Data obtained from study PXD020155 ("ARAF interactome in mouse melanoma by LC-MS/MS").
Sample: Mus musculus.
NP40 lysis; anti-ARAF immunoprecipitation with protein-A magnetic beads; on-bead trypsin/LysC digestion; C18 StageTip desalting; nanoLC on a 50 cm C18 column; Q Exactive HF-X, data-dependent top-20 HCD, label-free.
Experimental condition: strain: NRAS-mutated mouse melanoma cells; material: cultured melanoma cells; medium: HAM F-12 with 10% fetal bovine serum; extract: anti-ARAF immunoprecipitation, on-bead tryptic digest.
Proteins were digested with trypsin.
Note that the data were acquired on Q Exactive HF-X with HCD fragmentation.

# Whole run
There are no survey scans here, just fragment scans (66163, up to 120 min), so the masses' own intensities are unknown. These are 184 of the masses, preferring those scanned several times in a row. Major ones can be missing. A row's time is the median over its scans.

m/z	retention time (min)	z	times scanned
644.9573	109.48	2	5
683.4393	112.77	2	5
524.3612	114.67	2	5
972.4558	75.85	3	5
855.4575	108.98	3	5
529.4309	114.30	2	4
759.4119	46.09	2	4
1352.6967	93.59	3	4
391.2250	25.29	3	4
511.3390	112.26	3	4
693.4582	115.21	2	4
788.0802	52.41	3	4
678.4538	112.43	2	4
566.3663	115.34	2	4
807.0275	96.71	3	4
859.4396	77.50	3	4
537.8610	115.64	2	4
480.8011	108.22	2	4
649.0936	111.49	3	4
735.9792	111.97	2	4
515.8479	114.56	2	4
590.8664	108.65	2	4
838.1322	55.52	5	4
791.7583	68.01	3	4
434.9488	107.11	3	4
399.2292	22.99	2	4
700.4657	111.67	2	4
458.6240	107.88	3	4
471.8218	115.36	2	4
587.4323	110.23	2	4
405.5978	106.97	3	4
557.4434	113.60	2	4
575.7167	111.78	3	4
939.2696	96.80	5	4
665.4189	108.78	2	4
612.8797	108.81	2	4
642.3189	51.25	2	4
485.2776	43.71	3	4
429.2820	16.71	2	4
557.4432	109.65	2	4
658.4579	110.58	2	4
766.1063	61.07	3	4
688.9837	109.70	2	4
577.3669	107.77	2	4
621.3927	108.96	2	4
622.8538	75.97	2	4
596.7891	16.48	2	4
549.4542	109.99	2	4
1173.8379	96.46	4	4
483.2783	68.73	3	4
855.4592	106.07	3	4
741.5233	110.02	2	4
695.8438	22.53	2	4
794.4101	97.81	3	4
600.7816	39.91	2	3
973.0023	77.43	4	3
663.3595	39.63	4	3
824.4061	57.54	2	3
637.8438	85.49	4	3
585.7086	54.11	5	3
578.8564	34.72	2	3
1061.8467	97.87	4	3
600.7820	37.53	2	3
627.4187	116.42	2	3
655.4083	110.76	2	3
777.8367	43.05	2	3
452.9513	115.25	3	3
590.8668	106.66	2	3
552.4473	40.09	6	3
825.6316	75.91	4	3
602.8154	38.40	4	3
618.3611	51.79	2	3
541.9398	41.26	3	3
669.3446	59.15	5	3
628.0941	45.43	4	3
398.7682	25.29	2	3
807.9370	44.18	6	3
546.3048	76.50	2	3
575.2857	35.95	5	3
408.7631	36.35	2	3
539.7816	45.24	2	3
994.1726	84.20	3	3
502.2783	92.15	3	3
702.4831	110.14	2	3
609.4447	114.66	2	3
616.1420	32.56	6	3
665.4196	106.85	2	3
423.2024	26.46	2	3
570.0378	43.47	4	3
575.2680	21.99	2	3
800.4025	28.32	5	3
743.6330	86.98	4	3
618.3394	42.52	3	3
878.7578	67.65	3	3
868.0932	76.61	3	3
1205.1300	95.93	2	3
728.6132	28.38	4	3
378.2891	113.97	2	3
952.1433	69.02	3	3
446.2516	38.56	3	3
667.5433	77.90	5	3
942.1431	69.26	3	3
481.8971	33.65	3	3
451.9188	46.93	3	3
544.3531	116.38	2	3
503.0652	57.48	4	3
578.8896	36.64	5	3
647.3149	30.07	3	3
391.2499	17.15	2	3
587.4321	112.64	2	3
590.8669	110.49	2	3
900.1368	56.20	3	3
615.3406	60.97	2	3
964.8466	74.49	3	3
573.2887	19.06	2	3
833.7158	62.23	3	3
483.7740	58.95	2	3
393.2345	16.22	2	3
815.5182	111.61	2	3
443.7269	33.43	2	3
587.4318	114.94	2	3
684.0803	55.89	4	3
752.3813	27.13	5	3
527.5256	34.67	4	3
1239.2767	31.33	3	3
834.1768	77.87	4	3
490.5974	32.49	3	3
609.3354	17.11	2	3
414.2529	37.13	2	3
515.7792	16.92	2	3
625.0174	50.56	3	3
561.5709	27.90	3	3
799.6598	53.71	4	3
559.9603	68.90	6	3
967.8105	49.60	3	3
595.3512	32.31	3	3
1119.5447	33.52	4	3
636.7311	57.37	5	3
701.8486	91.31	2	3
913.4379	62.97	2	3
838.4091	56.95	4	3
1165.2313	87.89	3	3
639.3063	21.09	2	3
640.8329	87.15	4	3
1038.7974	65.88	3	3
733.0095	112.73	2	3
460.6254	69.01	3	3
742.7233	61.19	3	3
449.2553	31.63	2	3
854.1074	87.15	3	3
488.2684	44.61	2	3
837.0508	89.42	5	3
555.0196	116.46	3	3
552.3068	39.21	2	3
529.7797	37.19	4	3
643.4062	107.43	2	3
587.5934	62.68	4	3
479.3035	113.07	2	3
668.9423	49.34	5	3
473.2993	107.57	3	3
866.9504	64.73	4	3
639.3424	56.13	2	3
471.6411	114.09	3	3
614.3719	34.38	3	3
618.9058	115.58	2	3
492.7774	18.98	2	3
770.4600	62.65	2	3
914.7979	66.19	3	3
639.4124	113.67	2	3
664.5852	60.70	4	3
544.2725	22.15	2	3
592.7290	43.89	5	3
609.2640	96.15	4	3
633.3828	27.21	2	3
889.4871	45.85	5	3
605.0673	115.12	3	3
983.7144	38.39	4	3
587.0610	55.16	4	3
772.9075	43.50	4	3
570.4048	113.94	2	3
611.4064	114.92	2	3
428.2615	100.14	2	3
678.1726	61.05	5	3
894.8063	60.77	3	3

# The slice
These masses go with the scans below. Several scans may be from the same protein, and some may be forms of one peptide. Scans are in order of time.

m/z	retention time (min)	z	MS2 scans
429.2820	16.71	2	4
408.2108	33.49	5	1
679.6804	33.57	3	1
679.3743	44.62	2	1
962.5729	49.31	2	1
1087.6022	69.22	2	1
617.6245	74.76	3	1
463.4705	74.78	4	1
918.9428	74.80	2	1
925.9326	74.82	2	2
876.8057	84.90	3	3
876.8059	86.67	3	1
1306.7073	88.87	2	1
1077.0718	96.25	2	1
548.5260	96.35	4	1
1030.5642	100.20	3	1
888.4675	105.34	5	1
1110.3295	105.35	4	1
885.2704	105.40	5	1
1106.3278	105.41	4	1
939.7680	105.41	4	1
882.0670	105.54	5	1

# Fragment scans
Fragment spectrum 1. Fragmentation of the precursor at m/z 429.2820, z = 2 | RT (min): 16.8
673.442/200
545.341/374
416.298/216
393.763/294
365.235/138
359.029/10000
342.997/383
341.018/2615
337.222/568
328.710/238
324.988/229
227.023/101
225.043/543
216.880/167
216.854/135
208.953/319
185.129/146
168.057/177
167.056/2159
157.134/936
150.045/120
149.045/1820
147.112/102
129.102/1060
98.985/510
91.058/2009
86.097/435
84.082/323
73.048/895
Interpretation: ALKEIRK (90%)
Assigned peaks: 129.102 = y1-H2O; 157.134 = a2; 337.222 = y5++; 86.097 = imm(L/I); 545.341 = y4; 84.082 = imm(K-NH3); 393.763 = y6++; 328.710 = y5-NH3++; 416.298 = y3; 673.442 = y5; 185.129 = b2; 147.112 = y1

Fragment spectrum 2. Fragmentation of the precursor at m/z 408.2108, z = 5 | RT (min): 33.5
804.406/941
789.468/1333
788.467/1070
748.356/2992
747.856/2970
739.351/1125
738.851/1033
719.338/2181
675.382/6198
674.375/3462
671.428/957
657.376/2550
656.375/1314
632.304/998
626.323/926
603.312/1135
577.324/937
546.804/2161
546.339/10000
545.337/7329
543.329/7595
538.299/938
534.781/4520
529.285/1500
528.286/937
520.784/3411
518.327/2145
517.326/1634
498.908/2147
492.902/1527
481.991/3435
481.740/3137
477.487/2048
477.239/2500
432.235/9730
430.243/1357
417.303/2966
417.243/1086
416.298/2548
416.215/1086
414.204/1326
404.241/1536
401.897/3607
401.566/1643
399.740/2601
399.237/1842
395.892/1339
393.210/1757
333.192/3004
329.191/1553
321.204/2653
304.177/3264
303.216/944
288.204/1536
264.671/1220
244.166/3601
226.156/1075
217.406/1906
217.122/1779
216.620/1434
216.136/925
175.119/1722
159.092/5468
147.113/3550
Interpretation: IEDRGNLRNIHSSDWPK (90%)
Source protein: RNA transcription, translation and transport factor protein (RTRAF, Q9CQE8)
Assigned peaks: 159.092 = imm(W); 534.781 = b9++; 244.166 = y2; 147.113 = y1; 719.338 = y6; 430.243 = y3; 226.156 = y2-H2O; 632.304 = y5; 804.406 = b14++

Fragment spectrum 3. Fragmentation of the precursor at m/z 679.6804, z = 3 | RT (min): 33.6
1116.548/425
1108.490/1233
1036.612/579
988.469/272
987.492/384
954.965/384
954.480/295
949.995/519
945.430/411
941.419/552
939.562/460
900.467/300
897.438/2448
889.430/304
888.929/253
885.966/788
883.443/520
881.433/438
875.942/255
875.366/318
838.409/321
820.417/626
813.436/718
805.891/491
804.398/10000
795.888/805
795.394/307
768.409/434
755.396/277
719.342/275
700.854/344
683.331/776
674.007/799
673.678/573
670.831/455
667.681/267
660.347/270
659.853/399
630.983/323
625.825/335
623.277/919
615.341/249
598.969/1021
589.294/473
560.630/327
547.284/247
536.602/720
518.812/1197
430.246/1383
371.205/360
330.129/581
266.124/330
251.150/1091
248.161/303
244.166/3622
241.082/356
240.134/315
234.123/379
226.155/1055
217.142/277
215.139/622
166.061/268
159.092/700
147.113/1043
The same neutral mass as scan 2, in a different charge state and at about the same time. Recurring here: scan 2's b14++, y1, y2, y3 and y6.
Interpretation: IEDRGNLRNIHSSDWPK (90%)
Source protein: RNA transcription, translation and transport factor protein (RTRAF, Q9CQE8)
Assigned peaks: 804.398 = b14++; 244.166 = y2; 897.438 = b15++; 430.246 = y3; 251.150 = int IH; 226.155 = y2-H2O; 147.113 = y1; 598.969 = y15+++; 795.888 = b14-NH3++; 674.007 = parent-NH3+++; 159.092 = imm(W); 215.139 = a2; 673.678 = parent-H2O+++; 659.853 = b11++; 560.630 = y14+++; 795.394 = b14-H2O++; 889.430 = b15-NH3++ iso1; 719.342 = y6; 888.929 = b15-NH3++

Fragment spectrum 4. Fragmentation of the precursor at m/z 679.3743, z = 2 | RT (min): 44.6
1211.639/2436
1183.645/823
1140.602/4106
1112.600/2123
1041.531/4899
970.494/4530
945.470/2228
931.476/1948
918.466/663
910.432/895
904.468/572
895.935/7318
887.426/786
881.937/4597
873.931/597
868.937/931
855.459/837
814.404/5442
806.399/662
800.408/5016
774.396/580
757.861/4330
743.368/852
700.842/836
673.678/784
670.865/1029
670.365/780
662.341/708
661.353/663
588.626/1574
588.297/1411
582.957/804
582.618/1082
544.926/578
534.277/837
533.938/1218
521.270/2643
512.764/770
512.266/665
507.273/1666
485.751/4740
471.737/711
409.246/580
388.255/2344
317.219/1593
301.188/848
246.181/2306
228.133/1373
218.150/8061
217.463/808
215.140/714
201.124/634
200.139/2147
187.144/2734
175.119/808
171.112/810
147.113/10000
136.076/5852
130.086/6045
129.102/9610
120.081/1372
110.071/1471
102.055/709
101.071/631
Interpretation: VQERLTQDAVAK (99%)
Source protein: RNA transcription, translation and transport factor protein (RTRAF, Q9CQE8)
Assigned peaks: 147.113 = y1; 129.102 = y1-H2O; 218.150 = y2; 130.086 = y1-NH3; 1041.531 = b9; 485.751 = b8++; 970.494 = b8; 1140.602 = b10; 187.144 = int LT-CO; 521.270 = b9++; 1211.639 = b11; 388.255 = y4; 200.139 = a2; 1112.600 = y10-H2O; 317.219 = y3; 228.133 = b2; 670.865 = parent-NH3++; 855.459 = b7; 1183.645 = a11; 171.112 = int AV; 670.365 = parent-H2O++; 512.764 = b9-H2O++ iso1; 215.140 = int LT; 102.055 = imm(E); 512.266 = b9-H2O++; 201.124 = y2-NH3; 101.071 = imm(Q)

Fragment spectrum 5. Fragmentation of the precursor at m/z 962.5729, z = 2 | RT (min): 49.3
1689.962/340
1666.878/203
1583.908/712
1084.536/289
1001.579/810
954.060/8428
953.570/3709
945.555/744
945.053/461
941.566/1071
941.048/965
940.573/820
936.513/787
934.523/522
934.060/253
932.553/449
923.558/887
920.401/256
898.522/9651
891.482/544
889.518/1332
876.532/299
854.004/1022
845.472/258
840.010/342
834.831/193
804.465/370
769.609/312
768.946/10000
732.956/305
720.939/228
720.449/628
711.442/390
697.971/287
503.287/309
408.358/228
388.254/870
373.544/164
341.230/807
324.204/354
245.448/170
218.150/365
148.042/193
Against scan 4, the neutral mass is about 566.40 Da heavier. Shared peaks include scan 4's y2 and y4. Shifted by that mass, divided by the ion's charge: scan 4's b8++ to 768.946 (b13++ here), b9++ to 804.465 (b14++ here).
Interpretation: AIRILVQERLTQDAVAK (99%)
Source protein: RNA transcription, translation and transport factor protein (RTRAF, Q9CQE8)
Assigned peaks: 768.946 = b13++; 954.060 = parent-NH3++; 953.570 = parent-H2O++; 889.518 = b16++; 854.004 = b15++; 923.558 = b8; 388.254 = y4; 1001.579 = y9; 341.230 = b3; 1583.908 = y14; 711.442 = b12++; 804.465 = b14++; 218.150 = y2; 324.204 = b3-NH3; 1689.962 = b15-NH3; 503.287 = y5; 845.472 = y8

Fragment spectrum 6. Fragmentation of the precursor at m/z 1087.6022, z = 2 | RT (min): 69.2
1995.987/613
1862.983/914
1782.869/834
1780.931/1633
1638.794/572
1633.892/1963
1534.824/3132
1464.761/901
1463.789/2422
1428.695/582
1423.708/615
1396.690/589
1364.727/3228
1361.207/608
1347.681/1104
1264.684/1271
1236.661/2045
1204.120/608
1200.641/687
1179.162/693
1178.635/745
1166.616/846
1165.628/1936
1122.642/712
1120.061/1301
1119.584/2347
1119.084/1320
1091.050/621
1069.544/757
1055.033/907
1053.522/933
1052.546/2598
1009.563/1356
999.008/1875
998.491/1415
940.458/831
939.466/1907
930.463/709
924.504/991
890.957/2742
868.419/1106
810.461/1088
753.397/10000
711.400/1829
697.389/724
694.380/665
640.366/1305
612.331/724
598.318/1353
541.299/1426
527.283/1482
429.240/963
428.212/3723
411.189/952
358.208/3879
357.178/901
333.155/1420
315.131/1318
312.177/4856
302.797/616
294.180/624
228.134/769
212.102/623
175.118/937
Interpretation: INEAIVAVQAIIADPKTDHR (99%)
Source protein: RNA transcription, translation and transport factor protein (RTRAF, Q9CQE8)
Assigned peaks: 753.397 = y6; 312.177 = y2; 428.212 = b4; 1364.727 = y12; 1534.824 = y14; 1052.546 = y9; 1463.789 = y13; 1236.661 = y11; 1633.892 = y15; 1165.628 = y10; 939.466 = y8; 711.400 = b7; 541.299 = b5; 1009.563 = b10; 315.131 = int NEA; 640.366 = b6; 868.419 = y7; 1347.681 = y12-NH3; 810.461 = b8; 411.189 = b4-NH3; 175.118 = y1; 357.178 = b3; 228.134 = b2; 1122.642 = b11; 694.380 = b7-NH3
Apparently also in the isolation window: FGQAATM[Oxidation]EGIGAIGGTPPAFNRPAPGAEFAPNK [z=3] - 333.155 = b3; 358.208 = y3; 930.463 = y9; 1995.987 = y20

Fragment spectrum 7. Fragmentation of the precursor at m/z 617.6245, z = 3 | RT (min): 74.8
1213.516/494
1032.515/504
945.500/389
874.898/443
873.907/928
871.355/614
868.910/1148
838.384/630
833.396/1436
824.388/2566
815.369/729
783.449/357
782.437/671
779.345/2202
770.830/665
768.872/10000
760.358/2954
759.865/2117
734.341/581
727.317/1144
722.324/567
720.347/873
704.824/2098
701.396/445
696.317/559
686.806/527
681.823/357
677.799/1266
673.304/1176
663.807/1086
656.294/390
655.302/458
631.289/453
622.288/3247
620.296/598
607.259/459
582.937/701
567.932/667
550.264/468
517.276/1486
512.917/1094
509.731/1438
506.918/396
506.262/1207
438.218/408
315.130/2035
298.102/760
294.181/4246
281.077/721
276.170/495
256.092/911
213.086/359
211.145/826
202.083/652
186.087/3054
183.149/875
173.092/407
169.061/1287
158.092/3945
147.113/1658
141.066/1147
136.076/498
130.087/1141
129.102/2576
Interpretation: NAEPLINLDVNNPDFK + a calcium ion in place of two protons (+37.947 Da) (site open) (90%)
Source protein: RNA transcription, translation and transport factor protein (RTRAF, Q9CQE8)
Assigned peaks: 768.872 = y13++; 294.181 = y2; 158.092 = a2; 186.087 = b2; 760.358 = y13-NH3++; 129.102 = y1-H2O; 824.388 = y14-H2O++; 759.865 = y13-H2O++; 315.130 = b3; 147.113 = y1; 833.396 = y14++; 169.061 = b2-NH3; 506.262 = y4; 868.910 = y15++; 130.087 = y1-NH3; 512.917 = y13+++; 663.807 = y11++; 183.149 = int PL-CO; 720.347 = y12++; 211.145 = int PL; 298.102 = b3-NH3; 620.296 = y5; 734.341 = y6; 276.170 = y2-H2O; 1213.516 = y10; 607.259 = y10++; 213.086 = int PD

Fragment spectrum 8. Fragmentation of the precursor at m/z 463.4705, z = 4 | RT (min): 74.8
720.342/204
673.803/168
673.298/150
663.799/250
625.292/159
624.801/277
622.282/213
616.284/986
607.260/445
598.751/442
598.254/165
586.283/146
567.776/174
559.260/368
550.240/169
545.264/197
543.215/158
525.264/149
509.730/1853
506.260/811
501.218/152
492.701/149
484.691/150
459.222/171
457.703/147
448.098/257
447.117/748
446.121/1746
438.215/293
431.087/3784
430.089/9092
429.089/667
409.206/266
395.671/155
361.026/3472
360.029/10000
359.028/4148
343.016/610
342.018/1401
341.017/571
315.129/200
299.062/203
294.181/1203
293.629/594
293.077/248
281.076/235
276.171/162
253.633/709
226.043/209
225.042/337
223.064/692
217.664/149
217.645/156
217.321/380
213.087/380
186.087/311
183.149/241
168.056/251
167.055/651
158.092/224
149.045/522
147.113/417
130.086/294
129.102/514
Interpretation: NAEPLINLDVNNPDFK plus a calcium ion in place of two protons (+37.947 Da), site not determined (40%) or something else (60%)
Source protein: RNA transcription, translation and transport factor protein (RTRAF, Q9CQE8), if the peptide is right
Assigned peaks: 294.181 = y2; 506.260 = y4; 253.633 = y4++; 129.102 = y1-H2O; 607.260 = y10++; 598.751 = y10-NH3++; 147.113 = y1; 186.087 = b2; 130.086 = y1-NH3; 409.206 = y3; 663.799 = y11++; 158.092 = a2; 720.342 = y12++; 315.129 = b3; 550.240 = y9++; 598.254 = y10-H2O++; 276.171 = y2-H2O; 484.691 = y8-H2O++; 525.264 = b5

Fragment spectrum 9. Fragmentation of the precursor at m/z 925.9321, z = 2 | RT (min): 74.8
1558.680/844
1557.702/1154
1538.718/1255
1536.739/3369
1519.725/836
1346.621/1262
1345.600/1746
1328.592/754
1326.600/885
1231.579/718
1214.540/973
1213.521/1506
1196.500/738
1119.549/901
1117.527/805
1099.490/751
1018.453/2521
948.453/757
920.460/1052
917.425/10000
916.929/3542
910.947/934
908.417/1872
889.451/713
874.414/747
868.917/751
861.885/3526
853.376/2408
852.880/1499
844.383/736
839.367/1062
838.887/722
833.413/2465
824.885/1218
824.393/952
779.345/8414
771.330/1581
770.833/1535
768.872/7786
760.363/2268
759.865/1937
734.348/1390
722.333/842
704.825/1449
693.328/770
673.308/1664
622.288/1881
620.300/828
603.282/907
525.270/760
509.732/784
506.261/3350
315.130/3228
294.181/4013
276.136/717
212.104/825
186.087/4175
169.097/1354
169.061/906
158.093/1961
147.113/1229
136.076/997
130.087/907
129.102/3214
The same neutral mass as scan 7, in a different charge state and at about the same time. Shared peaks include that scan's y1, y2, y4, y5, y6, y10, y13++ and y15++.
Interpretation: NAEPLINLDVNNPDFK, carrying a calcium ion in place of two protons (+37.947 Da) at an undetermined site (90%)
Source protein: RNA transcription, translation and transport factor protein (RTRAF, Q9CQE8)
Assigned peaks: 917.425 = parent-NH3++; 768.872 = y13++; 186.087 = b2; 294.181 = y2; 916.929 = parent-H2O++; 1536.739 = y13; 506.261 = y4; 315.130 = b3; 129.102 = y1-H2O; 1018.453 = b9; 833.413 = y7; 760.363 = y13-NH3++; 158.093 = a2; 759.865 = y13-H2O++; 1345.600 = b12; 1213.521 = y10; 734.348 = y6; 147.113 = y1; 824.885 = y14-NH3++; 1557.702 = b14; 1214.540 = b11-NH3; 824.393 = y14-H2O++; 130.087 = y1-NH3; 603.282 = y5-NH3; 169.061 = b2-NH3; 1326.600 = y11; 1519.725 = y13-NH3; 620.300 = y5; 212.104 = int NP; 1117.527 = b10; 525.270 = b5; 1328.592 = b12-NH3; 868.917 = y15++; 1099.490 = y9; 1196.500 = y10-NH3; 1231.579 = b11

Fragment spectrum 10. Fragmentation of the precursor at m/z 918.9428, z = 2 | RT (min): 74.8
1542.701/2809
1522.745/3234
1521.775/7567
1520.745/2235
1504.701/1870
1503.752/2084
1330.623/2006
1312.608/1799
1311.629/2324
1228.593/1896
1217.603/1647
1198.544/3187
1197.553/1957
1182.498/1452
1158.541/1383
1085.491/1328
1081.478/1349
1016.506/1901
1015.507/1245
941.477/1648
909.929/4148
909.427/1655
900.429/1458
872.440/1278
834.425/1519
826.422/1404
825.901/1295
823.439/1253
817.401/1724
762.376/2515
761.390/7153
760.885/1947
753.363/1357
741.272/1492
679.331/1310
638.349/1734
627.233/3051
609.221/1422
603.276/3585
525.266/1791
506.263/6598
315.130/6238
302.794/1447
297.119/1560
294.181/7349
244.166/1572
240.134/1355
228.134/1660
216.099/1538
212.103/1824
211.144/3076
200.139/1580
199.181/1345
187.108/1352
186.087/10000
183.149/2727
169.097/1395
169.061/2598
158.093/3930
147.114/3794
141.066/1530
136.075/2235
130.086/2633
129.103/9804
Against scan 9, the neutral mass is about 13.98 Da lighter. Shared peaks include that scan's b2, b3, b5, y1, y2 and y4. Shifted by that mass: scan 9's y9 to 1085.491, y11 to 1312.608, y13 to 1522.745.
Interpretation: NAEPLINLDVNNPDFK with an aluminium ion in place of three protons (+23.958 Da); the site is not settled (90%)
Source protein: RNA transcription, translation and transport factor protein (RTRAF, Q9CQE8)
Assigned peaks: 186.087 = b2; 129.103 = y1-H2O; 294.181 = y2; 506.263 = y4; 315.130 = b3; 909.929 = parent-H2O++; 158.093 = a2; 147.114 = y1; 603.276 = y5-NH3; 1522.745 = y13; 130.086 = y1-NH3; 169.061 = b2-NH3; 1312.608 = y11; 525.266 = b5; 638.349 = b6; 297.119 = b3-H2O; 1182.498 = y10-NH3; 753.363 = y13-NH3++; 1085.491 = y9

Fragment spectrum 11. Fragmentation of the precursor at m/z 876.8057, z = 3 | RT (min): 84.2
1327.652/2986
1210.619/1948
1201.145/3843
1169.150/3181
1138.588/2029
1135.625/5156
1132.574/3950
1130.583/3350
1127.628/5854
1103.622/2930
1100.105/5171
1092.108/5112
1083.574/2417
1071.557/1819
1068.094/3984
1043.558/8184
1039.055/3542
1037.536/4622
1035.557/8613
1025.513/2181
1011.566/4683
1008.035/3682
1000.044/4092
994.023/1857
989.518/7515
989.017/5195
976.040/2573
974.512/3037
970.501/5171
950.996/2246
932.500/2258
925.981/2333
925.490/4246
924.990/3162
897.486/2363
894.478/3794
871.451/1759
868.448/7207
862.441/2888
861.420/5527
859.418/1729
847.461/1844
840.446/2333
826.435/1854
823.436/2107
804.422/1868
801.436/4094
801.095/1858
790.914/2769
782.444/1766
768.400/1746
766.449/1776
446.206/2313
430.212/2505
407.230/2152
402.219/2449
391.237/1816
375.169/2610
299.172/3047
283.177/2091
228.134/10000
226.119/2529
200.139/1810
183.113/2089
Interpretation: AGVMALANLLQIQRHDDYLVM[Oxidation]LK (90%)
Source protein: RNA transcription, translation and transport factor protein (RTRAF, Q9CQE8)
Assigned peaks: 228.134 = b3; 1043.558 = y17++; 1100.105 = y18++; 1135.625 = y19++; 1011.566 = y17-CH4SO++; 801.436 = y20+++ iso1; 1201.145 = y20++; 894.478 = y14++; 1008.035 = y16++; 299.172 = int LAN; 1103.622 = y19-CH4SO++; 976.040 = y16-CH4SO++; 430.212 = b5; 402.219 = a5; 897.486 = y7; 407.230 = y3; 823.436 = b9-H2O; 801.095 = y20+++; 200.139 = a3; 782.444 = y6

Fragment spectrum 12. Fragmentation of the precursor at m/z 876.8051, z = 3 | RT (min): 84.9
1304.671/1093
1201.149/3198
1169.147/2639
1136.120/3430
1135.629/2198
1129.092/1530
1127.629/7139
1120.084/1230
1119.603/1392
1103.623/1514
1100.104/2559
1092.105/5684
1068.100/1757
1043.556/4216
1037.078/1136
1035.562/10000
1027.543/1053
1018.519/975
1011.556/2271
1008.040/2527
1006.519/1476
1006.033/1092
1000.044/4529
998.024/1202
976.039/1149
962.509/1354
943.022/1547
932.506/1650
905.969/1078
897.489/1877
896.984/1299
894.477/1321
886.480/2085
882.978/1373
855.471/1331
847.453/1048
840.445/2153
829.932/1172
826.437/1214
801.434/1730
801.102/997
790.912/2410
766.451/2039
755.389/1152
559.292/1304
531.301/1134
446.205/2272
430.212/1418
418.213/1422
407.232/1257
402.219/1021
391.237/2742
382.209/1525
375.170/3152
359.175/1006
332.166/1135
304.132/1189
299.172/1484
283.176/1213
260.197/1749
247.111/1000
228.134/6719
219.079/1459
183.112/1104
The same precursor as scan 11. A modification may sit on another residue here, which would move the fragments between the two sites. The peaks in common include scan 11's b3, y20++ and y20+++.
Interpretation: AGVM[Oxidation]ALANLLQIQRHDDYLVMLK (99%)
Source protein: RNA transcription, translation and transport factor protein (RTRAF, Q9CQE8)
Assigned peaks: 1035.562 = y17++; 1127.629 = y19++; 228.134 = b3; 1092.105 = y18++; 1000.044 = y16++; 1201.149 = y20++; 375.170 = b4; 391.237 = y3; 1169.147 = y20-CH4SO++; 446.205 = b5; 886.480 = y14++; 766.451 = y6; 260.197 = y2; 801.434 = y20+++ iso1; 943.022 = y15++; 382.209 = b5-CH4SO; 299.172 = int LAN; 219.079 = int M[Oxidation]A; 418.213 = a5; 855.471 = parent-CH4SO+++; 559.292 = b6; 304.132 = int GVM[Oxidation]; 829.932 = y13++; 332.166 = int M[Oxidation]AL; 247.111 = int VM[Oxidation]; 801.102 = y20+++

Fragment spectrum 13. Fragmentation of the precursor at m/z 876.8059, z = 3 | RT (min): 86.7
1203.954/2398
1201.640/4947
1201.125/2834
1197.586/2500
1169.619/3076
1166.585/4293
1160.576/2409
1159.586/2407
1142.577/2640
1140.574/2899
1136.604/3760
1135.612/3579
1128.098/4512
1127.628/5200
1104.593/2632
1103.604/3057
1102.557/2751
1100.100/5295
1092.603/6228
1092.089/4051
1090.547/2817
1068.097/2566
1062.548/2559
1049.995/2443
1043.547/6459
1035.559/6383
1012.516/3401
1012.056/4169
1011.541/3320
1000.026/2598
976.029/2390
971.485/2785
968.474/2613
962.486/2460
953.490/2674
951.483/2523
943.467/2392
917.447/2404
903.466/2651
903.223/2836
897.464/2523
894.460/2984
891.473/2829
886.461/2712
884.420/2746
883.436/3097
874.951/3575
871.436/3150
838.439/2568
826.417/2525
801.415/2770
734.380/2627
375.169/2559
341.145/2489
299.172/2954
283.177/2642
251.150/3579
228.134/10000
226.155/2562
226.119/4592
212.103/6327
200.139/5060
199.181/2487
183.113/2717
The same precursor as scan 11, but 2 min later. The peaks in common include scan 11's b3, y14++, y17++, y18++, y19++ and y20++.
Interpretation: AGVMALANLLQIQRHDDYLVM[Oxidation]LK (75%) or AGVM[Oxidation]ALANLLQIQRHDDYLVMLK (10%)
Source protein: RNA transcription, translation and transport factor protein (RTRAF, Q9CQE8)
Assigned peaks (top candidate): 228.134 = b3; 1043.547 = y17++; 1100.100 = y18++; 200.139 = a3; 1135.612 = y19++; 1012.516 = y8; 1103.604 = y19-CH4SO++; 894.460 = y14++; 1201.125 = y20++; 1102.557 = b20-H2O++; 1068.097 = y18-CH4SO++; 897.464 = y7

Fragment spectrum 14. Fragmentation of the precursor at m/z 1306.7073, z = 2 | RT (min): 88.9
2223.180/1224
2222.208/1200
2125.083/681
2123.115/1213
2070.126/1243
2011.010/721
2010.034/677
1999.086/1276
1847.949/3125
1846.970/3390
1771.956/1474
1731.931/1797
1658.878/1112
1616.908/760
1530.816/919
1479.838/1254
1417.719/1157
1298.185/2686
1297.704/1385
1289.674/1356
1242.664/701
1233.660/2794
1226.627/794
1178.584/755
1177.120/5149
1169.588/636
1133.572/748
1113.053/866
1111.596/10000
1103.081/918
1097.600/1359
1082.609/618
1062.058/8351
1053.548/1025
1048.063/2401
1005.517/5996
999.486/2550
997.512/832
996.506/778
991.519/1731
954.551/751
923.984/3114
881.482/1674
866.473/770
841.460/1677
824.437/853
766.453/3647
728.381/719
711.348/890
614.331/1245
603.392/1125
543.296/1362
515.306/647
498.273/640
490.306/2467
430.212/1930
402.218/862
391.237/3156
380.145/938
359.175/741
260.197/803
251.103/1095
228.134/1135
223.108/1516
Relative to scan 12, this peptide measures about 15.99 Da lighter. Shared peaks include that scan's b3, y2, y3 and y6. Moved by the same mass: scan 12's b4 to 359.175, b5 to 430.212, b6 to 543.296.
Interpretation: AGVMALANLLQIQRHDDYLVMLK (99%)
Source protein: RNA transcription, translation and transport factor protein (RTRAF, Q9CQE8)
Assigned peaks: 1111.596 = b20++; 1062.058 = b19++; 1005.517 = b18++; 1177.120 = b21++; 766.453 = y6; 1846.970 = b17; 391.237 = y3; 923.984 = b17++; 1233.660 = b22++; 1298.185 = parent-NH3++; 490.306 = y4; 430.212 = b5; 1731.931 = b16; 991.519 = y16-NH3++; 841.460 = b9; 881.482 = y7; 1771.956 = y14; 1297.704 = parent-H2O++; 543.296 = b6; 1289.674 = y10; 1999.086 = y16; 1479.838 = b14; 614.331 = b7; 2070.126 = y17; 2123.115 = b19; 2222.208 = b20; 1417.719 = y11; 228.134 = b3; 603.392 = y5; 1658.878 = y13; 1053.548 = b19-NH3++; 1530.816 = y12; 1103.081 = b20-NH3++; 711.348 = b8-NH3; 402.218 = a5; 824.437 = b9-NH3; 997.512 = y8 iso1; 260.197 = y2; 996.506 = y8; 866.473 = b16++; 1616.908 = b15; 954.551 = b10; 1133.572 = y9; 359.175 = b4; 728.381 = b8; 1242.664 = y21++; 2010.034 = b18; 515.306 = a6; 1082.609 = b11

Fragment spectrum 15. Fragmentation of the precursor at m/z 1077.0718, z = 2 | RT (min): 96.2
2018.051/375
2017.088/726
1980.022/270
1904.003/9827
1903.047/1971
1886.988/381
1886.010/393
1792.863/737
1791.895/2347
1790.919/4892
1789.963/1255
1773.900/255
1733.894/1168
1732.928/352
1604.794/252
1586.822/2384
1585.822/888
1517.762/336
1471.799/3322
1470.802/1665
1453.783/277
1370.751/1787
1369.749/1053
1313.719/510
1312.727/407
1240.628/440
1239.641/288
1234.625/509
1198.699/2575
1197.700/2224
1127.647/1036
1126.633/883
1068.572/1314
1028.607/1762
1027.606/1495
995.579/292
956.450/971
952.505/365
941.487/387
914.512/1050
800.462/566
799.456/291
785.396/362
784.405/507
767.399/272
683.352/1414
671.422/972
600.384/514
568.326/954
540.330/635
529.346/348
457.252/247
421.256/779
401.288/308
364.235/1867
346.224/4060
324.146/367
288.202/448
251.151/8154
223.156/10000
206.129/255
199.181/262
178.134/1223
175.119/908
Interpretation: HILGFDTGDAVLNEAAQILR (99%)
Source protein: RNA transcription, translation and transport factor protein (RTRAF, Q9CQE8)
Assigned peaks: 223.156 = a2; 251.151 = b2; 346.224 = b3-H2O; 1198.699 = y11 iso1; 1197.700 = y11; 364.235 = b3; 1470.802 = y14; 683.352 = b6; 1369.749 = y13; 914.512 = y8; 671.422 = y6; 956.450 = b9; 568.326 = b5; 175.119 = y1; 1585.822 = y15; 421.256 = b4; 540.330 = a5; 800.462 = y7; 600.384 = y5; 1313.719 = y12 iso1; 784.405 = b7; 288.202 = y2; 1312.727 = y12; 529.346 = y4; 401.288 = y3; 1239.641 = b12

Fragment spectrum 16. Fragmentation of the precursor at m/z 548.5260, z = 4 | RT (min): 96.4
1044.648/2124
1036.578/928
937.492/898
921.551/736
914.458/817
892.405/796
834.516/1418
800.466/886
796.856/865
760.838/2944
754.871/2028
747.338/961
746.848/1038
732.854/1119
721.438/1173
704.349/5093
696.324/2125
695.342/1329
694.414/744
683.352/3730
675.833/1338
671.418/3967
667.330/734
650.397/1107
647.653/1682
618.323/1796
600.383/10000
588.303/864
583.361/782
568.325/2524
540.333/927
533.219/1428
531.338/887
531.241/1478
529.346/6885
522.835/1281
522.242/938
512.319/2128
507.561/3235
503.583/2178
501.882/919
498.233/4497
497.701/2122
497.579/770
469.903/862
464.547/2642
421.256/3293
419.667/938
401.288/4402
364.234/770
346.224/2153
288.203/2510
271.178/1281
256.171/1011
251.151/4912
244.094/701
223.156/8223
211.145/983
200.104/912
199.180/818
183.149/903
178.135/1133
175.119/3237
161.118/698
Relative to scan 15, the neutral mass is about 37.95 Da heavier. The peaks in common include scan 15's b6, y1, y2, y3, y4, y5, y6 and y7.
Interpretation: HILGFDTGDAVLNEAAQILR + a calcium ion in place of two protons (+37.947 Da) (site open) (90%)
Source protein: RNA transcription, translation and transport factor protein (RTRAF, Q9CQE8)
Assigned peaks: 600.383 = y5; 223.156 = a2; 529.346 = y4; 704.349 = y13++; 251.151 = b2; 401.288 = y3; 671.418 = y6; 683.352 = b6; 421.256 = b4; 175.119 = y1; 760.838 = b14++; 568.325 = b5; 288.203 = y2; 346.224 = b3-H2O; 512.319 = y4-NH3; 696.324 = b13++; 497.701 = b9++; 754.871 = y14++; 533.219 = b10++; 675.833 = y12++; 695.342 = y13-H2O++; 271.178 = y2-NH3; 540.333 = a5; 200.104 = int AQ; 800.466 = y7; 583.361 = y5-NH3; 364.234 = b3; 667.330 = y12-NH3++; 244.094 = int NE

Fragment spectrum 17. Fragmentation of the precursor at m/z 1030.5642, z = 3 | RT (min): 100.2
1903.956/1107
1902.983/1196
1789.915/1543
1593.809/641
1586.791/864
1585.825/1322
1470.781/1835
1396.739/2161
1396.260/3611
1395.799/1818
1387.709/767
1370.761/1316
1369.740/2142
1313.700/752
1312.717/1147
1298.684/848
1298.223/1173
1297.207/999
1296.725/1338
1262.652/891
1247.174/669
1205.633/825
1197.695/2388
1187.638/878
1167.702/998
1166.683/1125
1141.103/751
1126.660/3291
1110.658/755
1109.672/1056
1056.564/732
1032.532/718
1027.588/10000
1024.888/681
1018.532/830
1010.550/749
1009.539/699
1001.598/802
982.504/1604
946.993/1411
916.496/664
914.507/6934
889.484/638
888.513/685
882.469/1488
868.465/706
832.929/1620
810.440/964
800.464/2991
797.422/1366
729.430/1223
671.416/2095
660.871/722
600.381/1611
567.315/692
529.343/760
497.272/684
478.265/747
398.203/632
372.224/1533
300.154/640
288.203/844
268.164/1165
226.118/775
Relative to scan 15, this peptide measures about 936.54 Da heavier. Shared peaks include that scan's y6, y7, y8, y11, y12, y13, y14 and y15.
Interpretation: EGLPVALEKHILGFDTGDAVLNEAAQILR (99%)
Source protein: RNA transcription, translation and transport factor protein (RTRAF, Q9CQE8)
Assigned peaks: 1027.588 = y9; 914.507 = y8; 1126.660 = y10; 800.464 = y7; 1197.695 = y11; 1369.740 = y13; 671.416 = y6; 1470.781 = y14; 600.381 = y5; 982.504 = b19++; 1789.915 = y17; 946.993 = b18++; 1585.825 = y15; 1902.983 = y18; 268.164 = int GLP; 1312.717 = y12; 810.440 = b15++; 288.203 = y2; 1205.633 = y22++; 529.343 = y4; 1141.103 = y21++; 1010.550 = y9-NH3; 478.265 = b5-H2O; 1056.564 = b10-H2O; 567.315 = b6; 1024.888 = parent-NH3+++; 300.154 = b3; 889.484 = b17++

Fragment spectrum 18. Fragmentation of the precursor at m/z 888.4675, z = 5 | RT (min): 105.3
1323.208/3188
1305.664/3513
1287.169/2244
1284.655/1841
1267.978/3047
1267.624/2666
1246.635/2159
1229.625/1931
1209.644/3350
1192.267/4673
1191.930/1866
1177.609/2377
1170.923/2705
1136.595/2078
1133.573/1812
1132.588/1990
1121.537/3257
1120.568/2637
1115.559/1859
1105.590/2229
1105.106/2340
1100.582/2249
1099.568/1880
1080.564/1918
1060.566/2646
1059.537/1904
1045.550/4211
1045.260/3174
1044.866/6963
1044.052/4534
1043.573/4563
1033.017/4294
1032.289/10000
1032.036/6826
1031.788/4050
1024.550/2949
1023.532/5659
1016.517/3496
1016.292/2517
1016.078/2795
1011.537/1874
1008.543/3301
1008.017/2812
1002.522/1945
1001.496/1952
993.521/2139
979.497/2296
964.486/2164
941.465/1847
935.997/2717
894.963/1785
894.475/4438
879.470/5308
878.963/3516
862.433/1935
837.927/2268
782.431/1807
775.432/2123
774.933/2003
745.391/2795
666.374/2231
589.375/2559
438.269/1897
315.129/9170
Interpretation: NAEPLINLDVNNPDFKAGVM[Oxidation]ALANLLQIQRHDDYLVM[Oxidation]LK (30%) or something else (70%)
Source protein: RNA transcription, translation and transport factor protein (RTRAF, Q9CQE8), if the peptide is right
Assigned peaks: 315.129 = b3; 879.470 = y7-H2O; 1192.267 = y31+++ iso1; 1043.573 = y17++; 894.475 = y14++; 1305.664 = y10; 1120.568 = b21++; 837.927 = y13++; 1287.169 = y22++; 1002.522 = b19-H2O++; 1229.625 = y32+++; 438.269 = int PLIN; 1011.537 = b19++; 1191.930 = y31+++

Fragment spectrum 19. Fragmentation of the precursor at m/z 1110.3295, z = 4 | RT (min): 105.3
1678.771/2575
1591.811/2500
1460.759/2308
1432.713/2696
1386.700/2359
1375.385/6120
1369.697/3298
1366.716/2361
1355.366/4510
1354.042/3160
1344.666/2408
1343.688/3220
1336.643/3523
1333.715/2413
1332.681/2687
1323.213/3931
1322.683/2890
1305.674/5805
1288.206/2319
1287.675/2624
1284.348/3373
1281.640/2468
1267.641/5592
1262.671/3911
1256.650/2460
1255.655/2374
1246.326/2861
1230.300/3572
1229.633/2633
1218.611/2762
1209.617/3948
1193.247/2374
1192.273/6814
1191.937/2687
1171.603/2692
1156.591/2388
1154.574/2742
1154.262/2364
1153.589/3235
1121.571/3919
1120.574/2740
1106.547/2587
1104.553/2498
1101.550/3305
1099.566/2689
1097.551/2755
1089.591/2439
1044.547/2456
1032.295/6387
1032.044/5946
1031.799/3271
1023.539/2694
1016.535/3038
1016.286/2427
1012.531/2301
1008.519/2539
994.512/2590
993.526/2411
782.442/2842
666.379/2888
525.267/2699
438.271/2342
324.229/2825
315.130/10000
Interpretation: NAEPLINLDVNNPDFKAGVM[Oxidation]ALANLLQIQRHDDYLVM[Oxidation]LK (90%)
Source protein: RNA transcription, translation and transport factor protein (RTRAF, Q9CQE8)
Assigned peaks: 315.130 = b3; 1192.273 = y31+++ iso1; 1375.385 = y36+++; 1305.674 = y10; 1267.641 = y33+++; 1153.589 = y30+++; 1322.683 = y23++; 666.379 = int PLINLD; 782.442 = y6; 324.229 = int PLI; 1120.574 = b21++; 525.267 = b5; 1191.937 = y31+++; 1229.633 = y32+++; 1287.675 = y10-H2O; 1044.547 = y27+++; 1344.666 = b36+++; 1386.700 = b13-H2O; 438.271 = int PLIN

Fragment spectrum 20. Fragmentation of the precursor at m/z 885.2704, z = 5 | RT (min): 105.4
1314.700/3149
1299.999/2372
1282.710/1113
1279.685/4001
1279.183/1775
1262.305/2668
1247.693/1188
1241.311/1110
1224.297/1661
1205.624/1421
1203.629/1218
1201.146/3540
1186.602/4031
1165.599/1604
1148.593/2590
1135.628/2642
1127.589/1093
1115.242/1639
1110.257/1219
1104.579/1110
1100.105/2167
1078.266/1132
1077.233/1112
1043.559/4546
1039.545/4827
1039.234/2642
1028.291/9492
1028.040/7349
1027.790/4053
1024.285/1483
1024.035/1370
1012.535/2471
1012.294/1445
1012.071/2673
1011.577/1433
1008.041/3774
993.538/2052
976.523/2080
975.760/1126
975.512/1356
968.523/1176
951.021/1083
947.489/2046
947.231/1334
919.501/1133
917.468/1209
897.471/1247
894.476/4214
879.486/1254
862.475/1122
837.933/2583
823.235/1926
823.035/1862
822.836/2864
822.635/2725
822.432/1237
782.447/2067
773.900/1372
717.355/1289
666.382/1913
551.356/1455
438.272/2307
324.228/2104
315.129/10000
Against scan 19, this peptide measures about 15.97 Da lighter. Recurring here: scan 19's b3 and y6. Shifted by that mass, divided by the ion's charge: that scan's y23++ to 1314.700, y27+++ to 1039.234, y31+++ to 1186.602, y32+++ to 1224.297, y33+++ to 1262.305.
Interpretation: NAEPLINLDVNNPDFKAGVMALANLLQIQRHDDYLVM[Oxidation]LK (90%)
Source protein: RNA transcription, translation and transport factor protein (RTRAF, Q9CQE8)
Assigned peaks: 315.129 = b3; 1043.559 = y17++; 894.476 = y14++; 1186.602 = y31+++; 1279.685 = y22++ iso1; 1008.041 = y16++; 1201.146 = y20++; 1314.700 = y23++; 1262.305 = y33+++; 1039.234 = y27+++; 1135.628 = y19++; 837.933 = y13++; 1299.999 = y34+++; 438.272 = int PLIN; 1100.105 = y18++; 324.228 = int PLI; 782.447 = y6; 666.382 = int PLINLD; 1279.183 = y22++; 1224.297 = y32+++; 1115.242 = y29+++; 551.356 = int PLINL; 773.900 = y12++; 717.355 = y11++; 897.471 = y7; 968.523 = y25+++; 919.501 = y24+++; 862.475 = y14-CH4SO++; 1282.710 = y23-CH4SO++; 1077.233 = y28+++; 951.021 = y15++

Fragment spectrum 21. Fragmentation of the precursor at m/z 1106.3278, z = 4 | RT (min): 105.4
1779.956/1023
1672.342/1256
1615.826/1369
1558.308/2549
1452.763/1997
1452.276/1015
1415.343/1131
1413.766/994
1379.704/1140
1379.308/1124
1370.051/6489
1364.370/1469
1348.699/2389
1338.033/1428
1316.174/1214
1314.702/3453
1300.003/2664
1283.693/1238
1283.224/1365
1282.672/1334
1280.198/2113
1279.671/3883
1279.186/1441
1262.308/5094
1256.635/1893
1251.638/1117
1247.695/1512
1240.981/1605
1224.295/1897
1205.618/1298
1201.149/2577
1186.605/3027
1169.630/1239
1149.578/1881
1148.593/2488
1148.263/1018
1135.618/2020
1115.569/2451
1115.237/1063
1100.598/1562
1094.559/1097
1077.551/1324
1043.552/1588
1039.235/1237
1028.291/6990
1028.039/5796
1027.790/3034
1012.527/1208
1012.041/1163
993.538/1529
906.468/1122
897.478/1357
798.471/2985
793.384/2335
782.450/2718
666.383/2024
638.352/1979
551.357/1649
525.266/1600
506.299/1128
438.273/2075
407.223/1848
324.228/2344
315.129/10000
The same neutral mass as scan 20, in a different charge state and at about the same time. Recurring here: that scan's y22++, y23++, y27+++, y29+++, y31+++, y32+++, y33+++ and y34+++.
Interpretation: NAEPLINLDVNNPDFKAGVMALANLLQIQRHDDYLVM[Oxidation]LK (90%)
Source protein: RNA transcription, translation and transport factor protein (RTRAF, Q9CQE8)
Assigned peaks: 315.129 = b3; 1028.291 = y36++++ iso2; 1370.051 = y36+++; 1028.039 = y36++++ iso1; 1262.308 = y33+++; 1314.702 = y23++; 1027.790 = y36++++; 1186.605 = y31+++; 782.450 = y6; 1300.003 = y34+++; 1201.149 = y20++; 1558.308 = y27++; 1148.593 = y30+++ iso1; 1115.569 = y29+++ iso1; 324.228 = int PLI; 438.273 = int PLIN; 666.383 = int PLINLD; 1135.618 = y19++; 638.352 = b6; 1224.295 = y32+++; 1149.578 = y9; 551.357 = int PLINL; 525.266 = b5; 1043.552 = y17++; 1279.186 = y22++; 897.478 = y7; 1672.342 = y29++; 1039.235 = y27+++; 506.299 = y4; 1115.237 = y29+++; 1148.263 = y30+++; 1452.276 = y25++

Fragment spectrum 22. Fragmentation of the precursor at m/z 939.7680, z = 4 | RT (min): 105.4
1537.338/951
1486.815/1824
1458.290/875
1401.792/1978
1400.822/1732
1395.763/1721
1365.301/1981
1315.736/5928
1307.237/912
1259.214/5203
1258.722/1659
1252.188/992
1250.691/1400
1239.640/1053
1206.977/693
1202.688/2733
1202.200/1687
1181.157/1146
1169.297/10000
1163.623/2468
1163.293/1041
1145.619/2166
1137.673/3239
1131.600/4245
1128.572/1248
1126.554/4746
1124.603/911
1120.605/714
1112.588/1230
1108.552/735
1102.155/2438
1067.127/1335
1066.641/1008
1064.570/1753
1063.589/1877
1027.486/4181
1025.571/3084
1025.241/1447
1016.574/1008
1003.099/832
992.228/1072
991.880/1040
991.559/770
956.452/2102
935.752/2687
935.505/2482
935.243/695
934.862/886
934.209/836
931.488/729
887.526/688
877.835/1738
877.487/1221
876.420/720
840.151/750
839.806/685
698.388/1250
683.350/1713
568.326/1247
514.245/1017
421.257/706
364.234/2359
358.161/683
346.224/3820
Relative to scan 15, the neutral mass is about 1602.91 Da heavier. The peaks in common include that scan's b3, b4, b5, b6, b9 and b12.
Interpretation: HILGFDTGDAVLNEAAQILRLLHIEELRELQTK (99%)
Source protein: RNA transcription, translation and transport factor protein (RTRAF, Q9CQE8)
Assigned peaks: 1169.297 = y31+++; 1315.736 = y22++; 1259.214 = y21++; 1126.554 = b11; 1131.600 = y30+++; 1027.486 = b10; 346.224 = b3-H2O; 1137.673 = y19++; 1025.571 = y27+++ iso1; 935.752 = parent-NH3++++ iso1; 935.505 = parent-NH3++++; 1102.155 = y18++; 364.234 = b3; 1145.619 = y9; 956.452 = b9; 1365.301 = y23++; 1063.589 = y28+++; 1486.815 = y26++; 1400.822 = y24++; 1395.763 = y11; 683.350 = b6; 1202.200 = y20++; 1258.722 = y10; 1025.241 = y27+++; 1250.691 = y21-NH3++; 698.388 = y11++; 1128.572 = y9-NH3; 568.326 = b5; 1112.588 = y29+++; 877.487 = y22+++; 1181.157 = b22++; 1239.640 = b12; 514.245 = b10++; 1016.574 = y8; 1066.641 = y17++; 1537.338 = y27++; 1307.237 = y22-NH3++; 1124.603 = b21++; 934.209 = y24+++; 991.559 = y26+++; 1108.552 = b11-H2O; 421.257 = b4; 1206.977 = y32+++; 887.526 = y7; 839.806 = y21+++

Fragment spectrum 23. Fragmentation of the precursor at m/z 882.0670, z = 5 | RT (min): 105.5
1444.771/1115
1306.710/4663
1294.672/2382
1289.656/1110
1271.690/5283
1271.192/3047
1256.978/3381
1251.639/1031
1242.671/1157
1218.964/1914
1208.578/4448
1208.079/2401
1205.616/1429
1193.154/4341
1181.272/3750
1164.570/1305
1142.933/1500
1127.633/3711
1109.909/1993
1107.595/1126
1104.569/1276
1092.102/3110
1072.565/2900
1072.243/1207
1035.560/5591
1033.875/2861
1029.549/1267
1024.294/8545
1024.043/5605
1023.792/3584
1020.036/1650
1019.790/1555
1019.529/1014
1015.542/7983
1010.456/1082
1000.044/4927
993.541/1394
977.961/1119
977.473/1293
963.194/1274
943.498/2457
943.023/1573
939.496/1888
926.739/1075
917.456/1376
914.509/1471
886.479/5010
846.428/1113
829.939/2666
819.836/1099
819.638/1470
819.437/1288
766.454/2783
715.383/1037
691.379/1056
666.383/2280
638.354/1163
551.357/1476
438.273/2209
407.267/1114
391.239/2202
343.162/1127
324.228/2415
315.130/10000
Compared with scan 21, this peptide measures about 15.98 Da lighter. Shared peaks include scan 21's b3 and b6. Shifted by that mass, divided by the ion's charge: that scan's y6 to 766.454, y17++ to 1035.560, y19++ to 1127.633, y20++ to 1193.154, y22++ to 1271.192.
Interpretation: NAEPLINLDVNNPDFKAGVMALANLLQIQRHDDYLVMLK (99%)
Source protein: RNA transcription, translation and transport factor protein (RTRAF, Q9CQE8)
Assigned peaks: 315.130 = b3; 1035.560 = y17++; 1271.690 = y22++ iso1; 886.479 = y14++; 1000.044 = y16++; 1306.710 = y23++; 1193.154 = y20++; 1181.272 = y31+++; 1127.633 = y19++; 1256.978 = y33+++; 1092.102 = y18++; 1271.192 = y22++; 1033.875 = y27+++; 766.454 = y6; 829.939 = y13++; 324.228 = int PLI; 1294.672 = y34+++; 666.383 = int PLINLD; 438.273 = int PLIN; 391.239 = y3; 1109.909 = y29+++; 1218.964 = y32+++; 943.023 = y15++; 1142.933 = y30+++; 551.357 = int PLINL; 963.194 = y25+++; 638.354 = b6; 1242.671 = y21++; 343.162 = int NLD; 1289.656 = y10

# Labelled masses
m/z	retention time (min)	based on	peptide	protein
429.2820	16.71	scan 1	ALKEIRK	-
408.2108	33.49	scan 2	IEDRGNLRNIHSSDWPK	RTRAF
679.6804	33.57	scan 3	IEDRGNLRNIHSSDWPK	RTRAF
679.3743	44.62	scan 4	VQERLTQDAVAK	RTRAF
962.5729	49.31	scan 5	AIRILVQERLTQDAVAK	RTRAF
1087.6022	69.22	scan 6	INEAIVAVQAIIADPKTDHR	RTRAF
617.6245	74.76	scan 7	NAEPLINLDVNNPDFK plus a calcium ion in place of two protons (+37.947 Da), site not determined	RTRAF
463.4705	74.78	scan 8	NAEPLINLDVNNPDFK, carrying a calcium ion in place of two protons (+37.947 Da) at an undetermined site (only a guess)	RTRAF, if the peptide is right
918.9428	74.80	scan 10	NAEPLINLDVNNPDFK, carrying an aluminium ion in place of three protons (+23.958 Da) at an undetermined site	RTRAF
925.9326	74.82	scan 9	NAEPLINLDVNNPDFK with a calcium ion in place of two protons (+37.947 Da); the site is not settled	RTRAF
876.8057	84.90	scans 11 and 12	AGVM[Oxidation]ALANLLQIQRHDDYLVMLK	RTRAF
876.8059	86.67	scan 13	AGVMALANLLQIQRHDDYLVM[Oxidation]LK (site uncertain)	RTRAF
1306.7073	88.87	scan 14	AGVMALANLLQIQRHDDYLVMLK	RTRAF
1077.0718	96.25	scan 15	HILGFDTGDAVLNEAAQILR	RTRAF
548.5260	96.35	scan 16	HILGFDTGDAVLNEAAQILR + a calcium ion in place of two protons (+37.947 Da) (site open)	RTRAF
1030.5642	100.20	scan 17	EGLPVALEKHILGFDTGDAVLNEAAQILR	RTRAF
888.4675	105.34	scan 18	NAEPLINLDVNNPDFKAGVM[Oxidation]ALANLLQIQRHDDYLVM[Oxidation]LK (only a guess)	RTRAF, if the peptide is right
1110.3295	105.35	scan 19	NAEPLINLDVNNPDFKAGVM[Oxidation]ALANLLQIQRHDDYLVM[Oxidation]LK	RTRAF
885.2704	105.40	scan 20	NAEPLINLDVNNPDFKAGVMALANLLQIQRHDDYLVM[Oxidation]LK	RTRAF
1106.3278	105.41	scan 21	NAEPLINLDVNNPDFKAGVMALANLLQIQRHDDYLVM[Oxidation]LK	RTRAF
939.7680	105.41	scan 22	HILGFDTGDAVLNEAAQILRLLHIEELRELQTK	RTRAF
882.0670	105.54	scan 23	NAEPLINLDVNNPDFKAGVMALANLLQIQRHDDYLVMLK	RTRAF

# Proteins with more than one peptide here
- Scans 2, 3, 4, 5, 6, 7, 9, 10, 11, 12, 13, 14, 15, 16, 17, 19, 20, 21, 22 and 23: 10 peptides of RNA transcription, translation and transport factor protein (RTRAF, Q9CQE8). These scans cover residues 42-58, 116-171 and 177-238 of its 244 residues. Scans 8 and 18 may belong here too.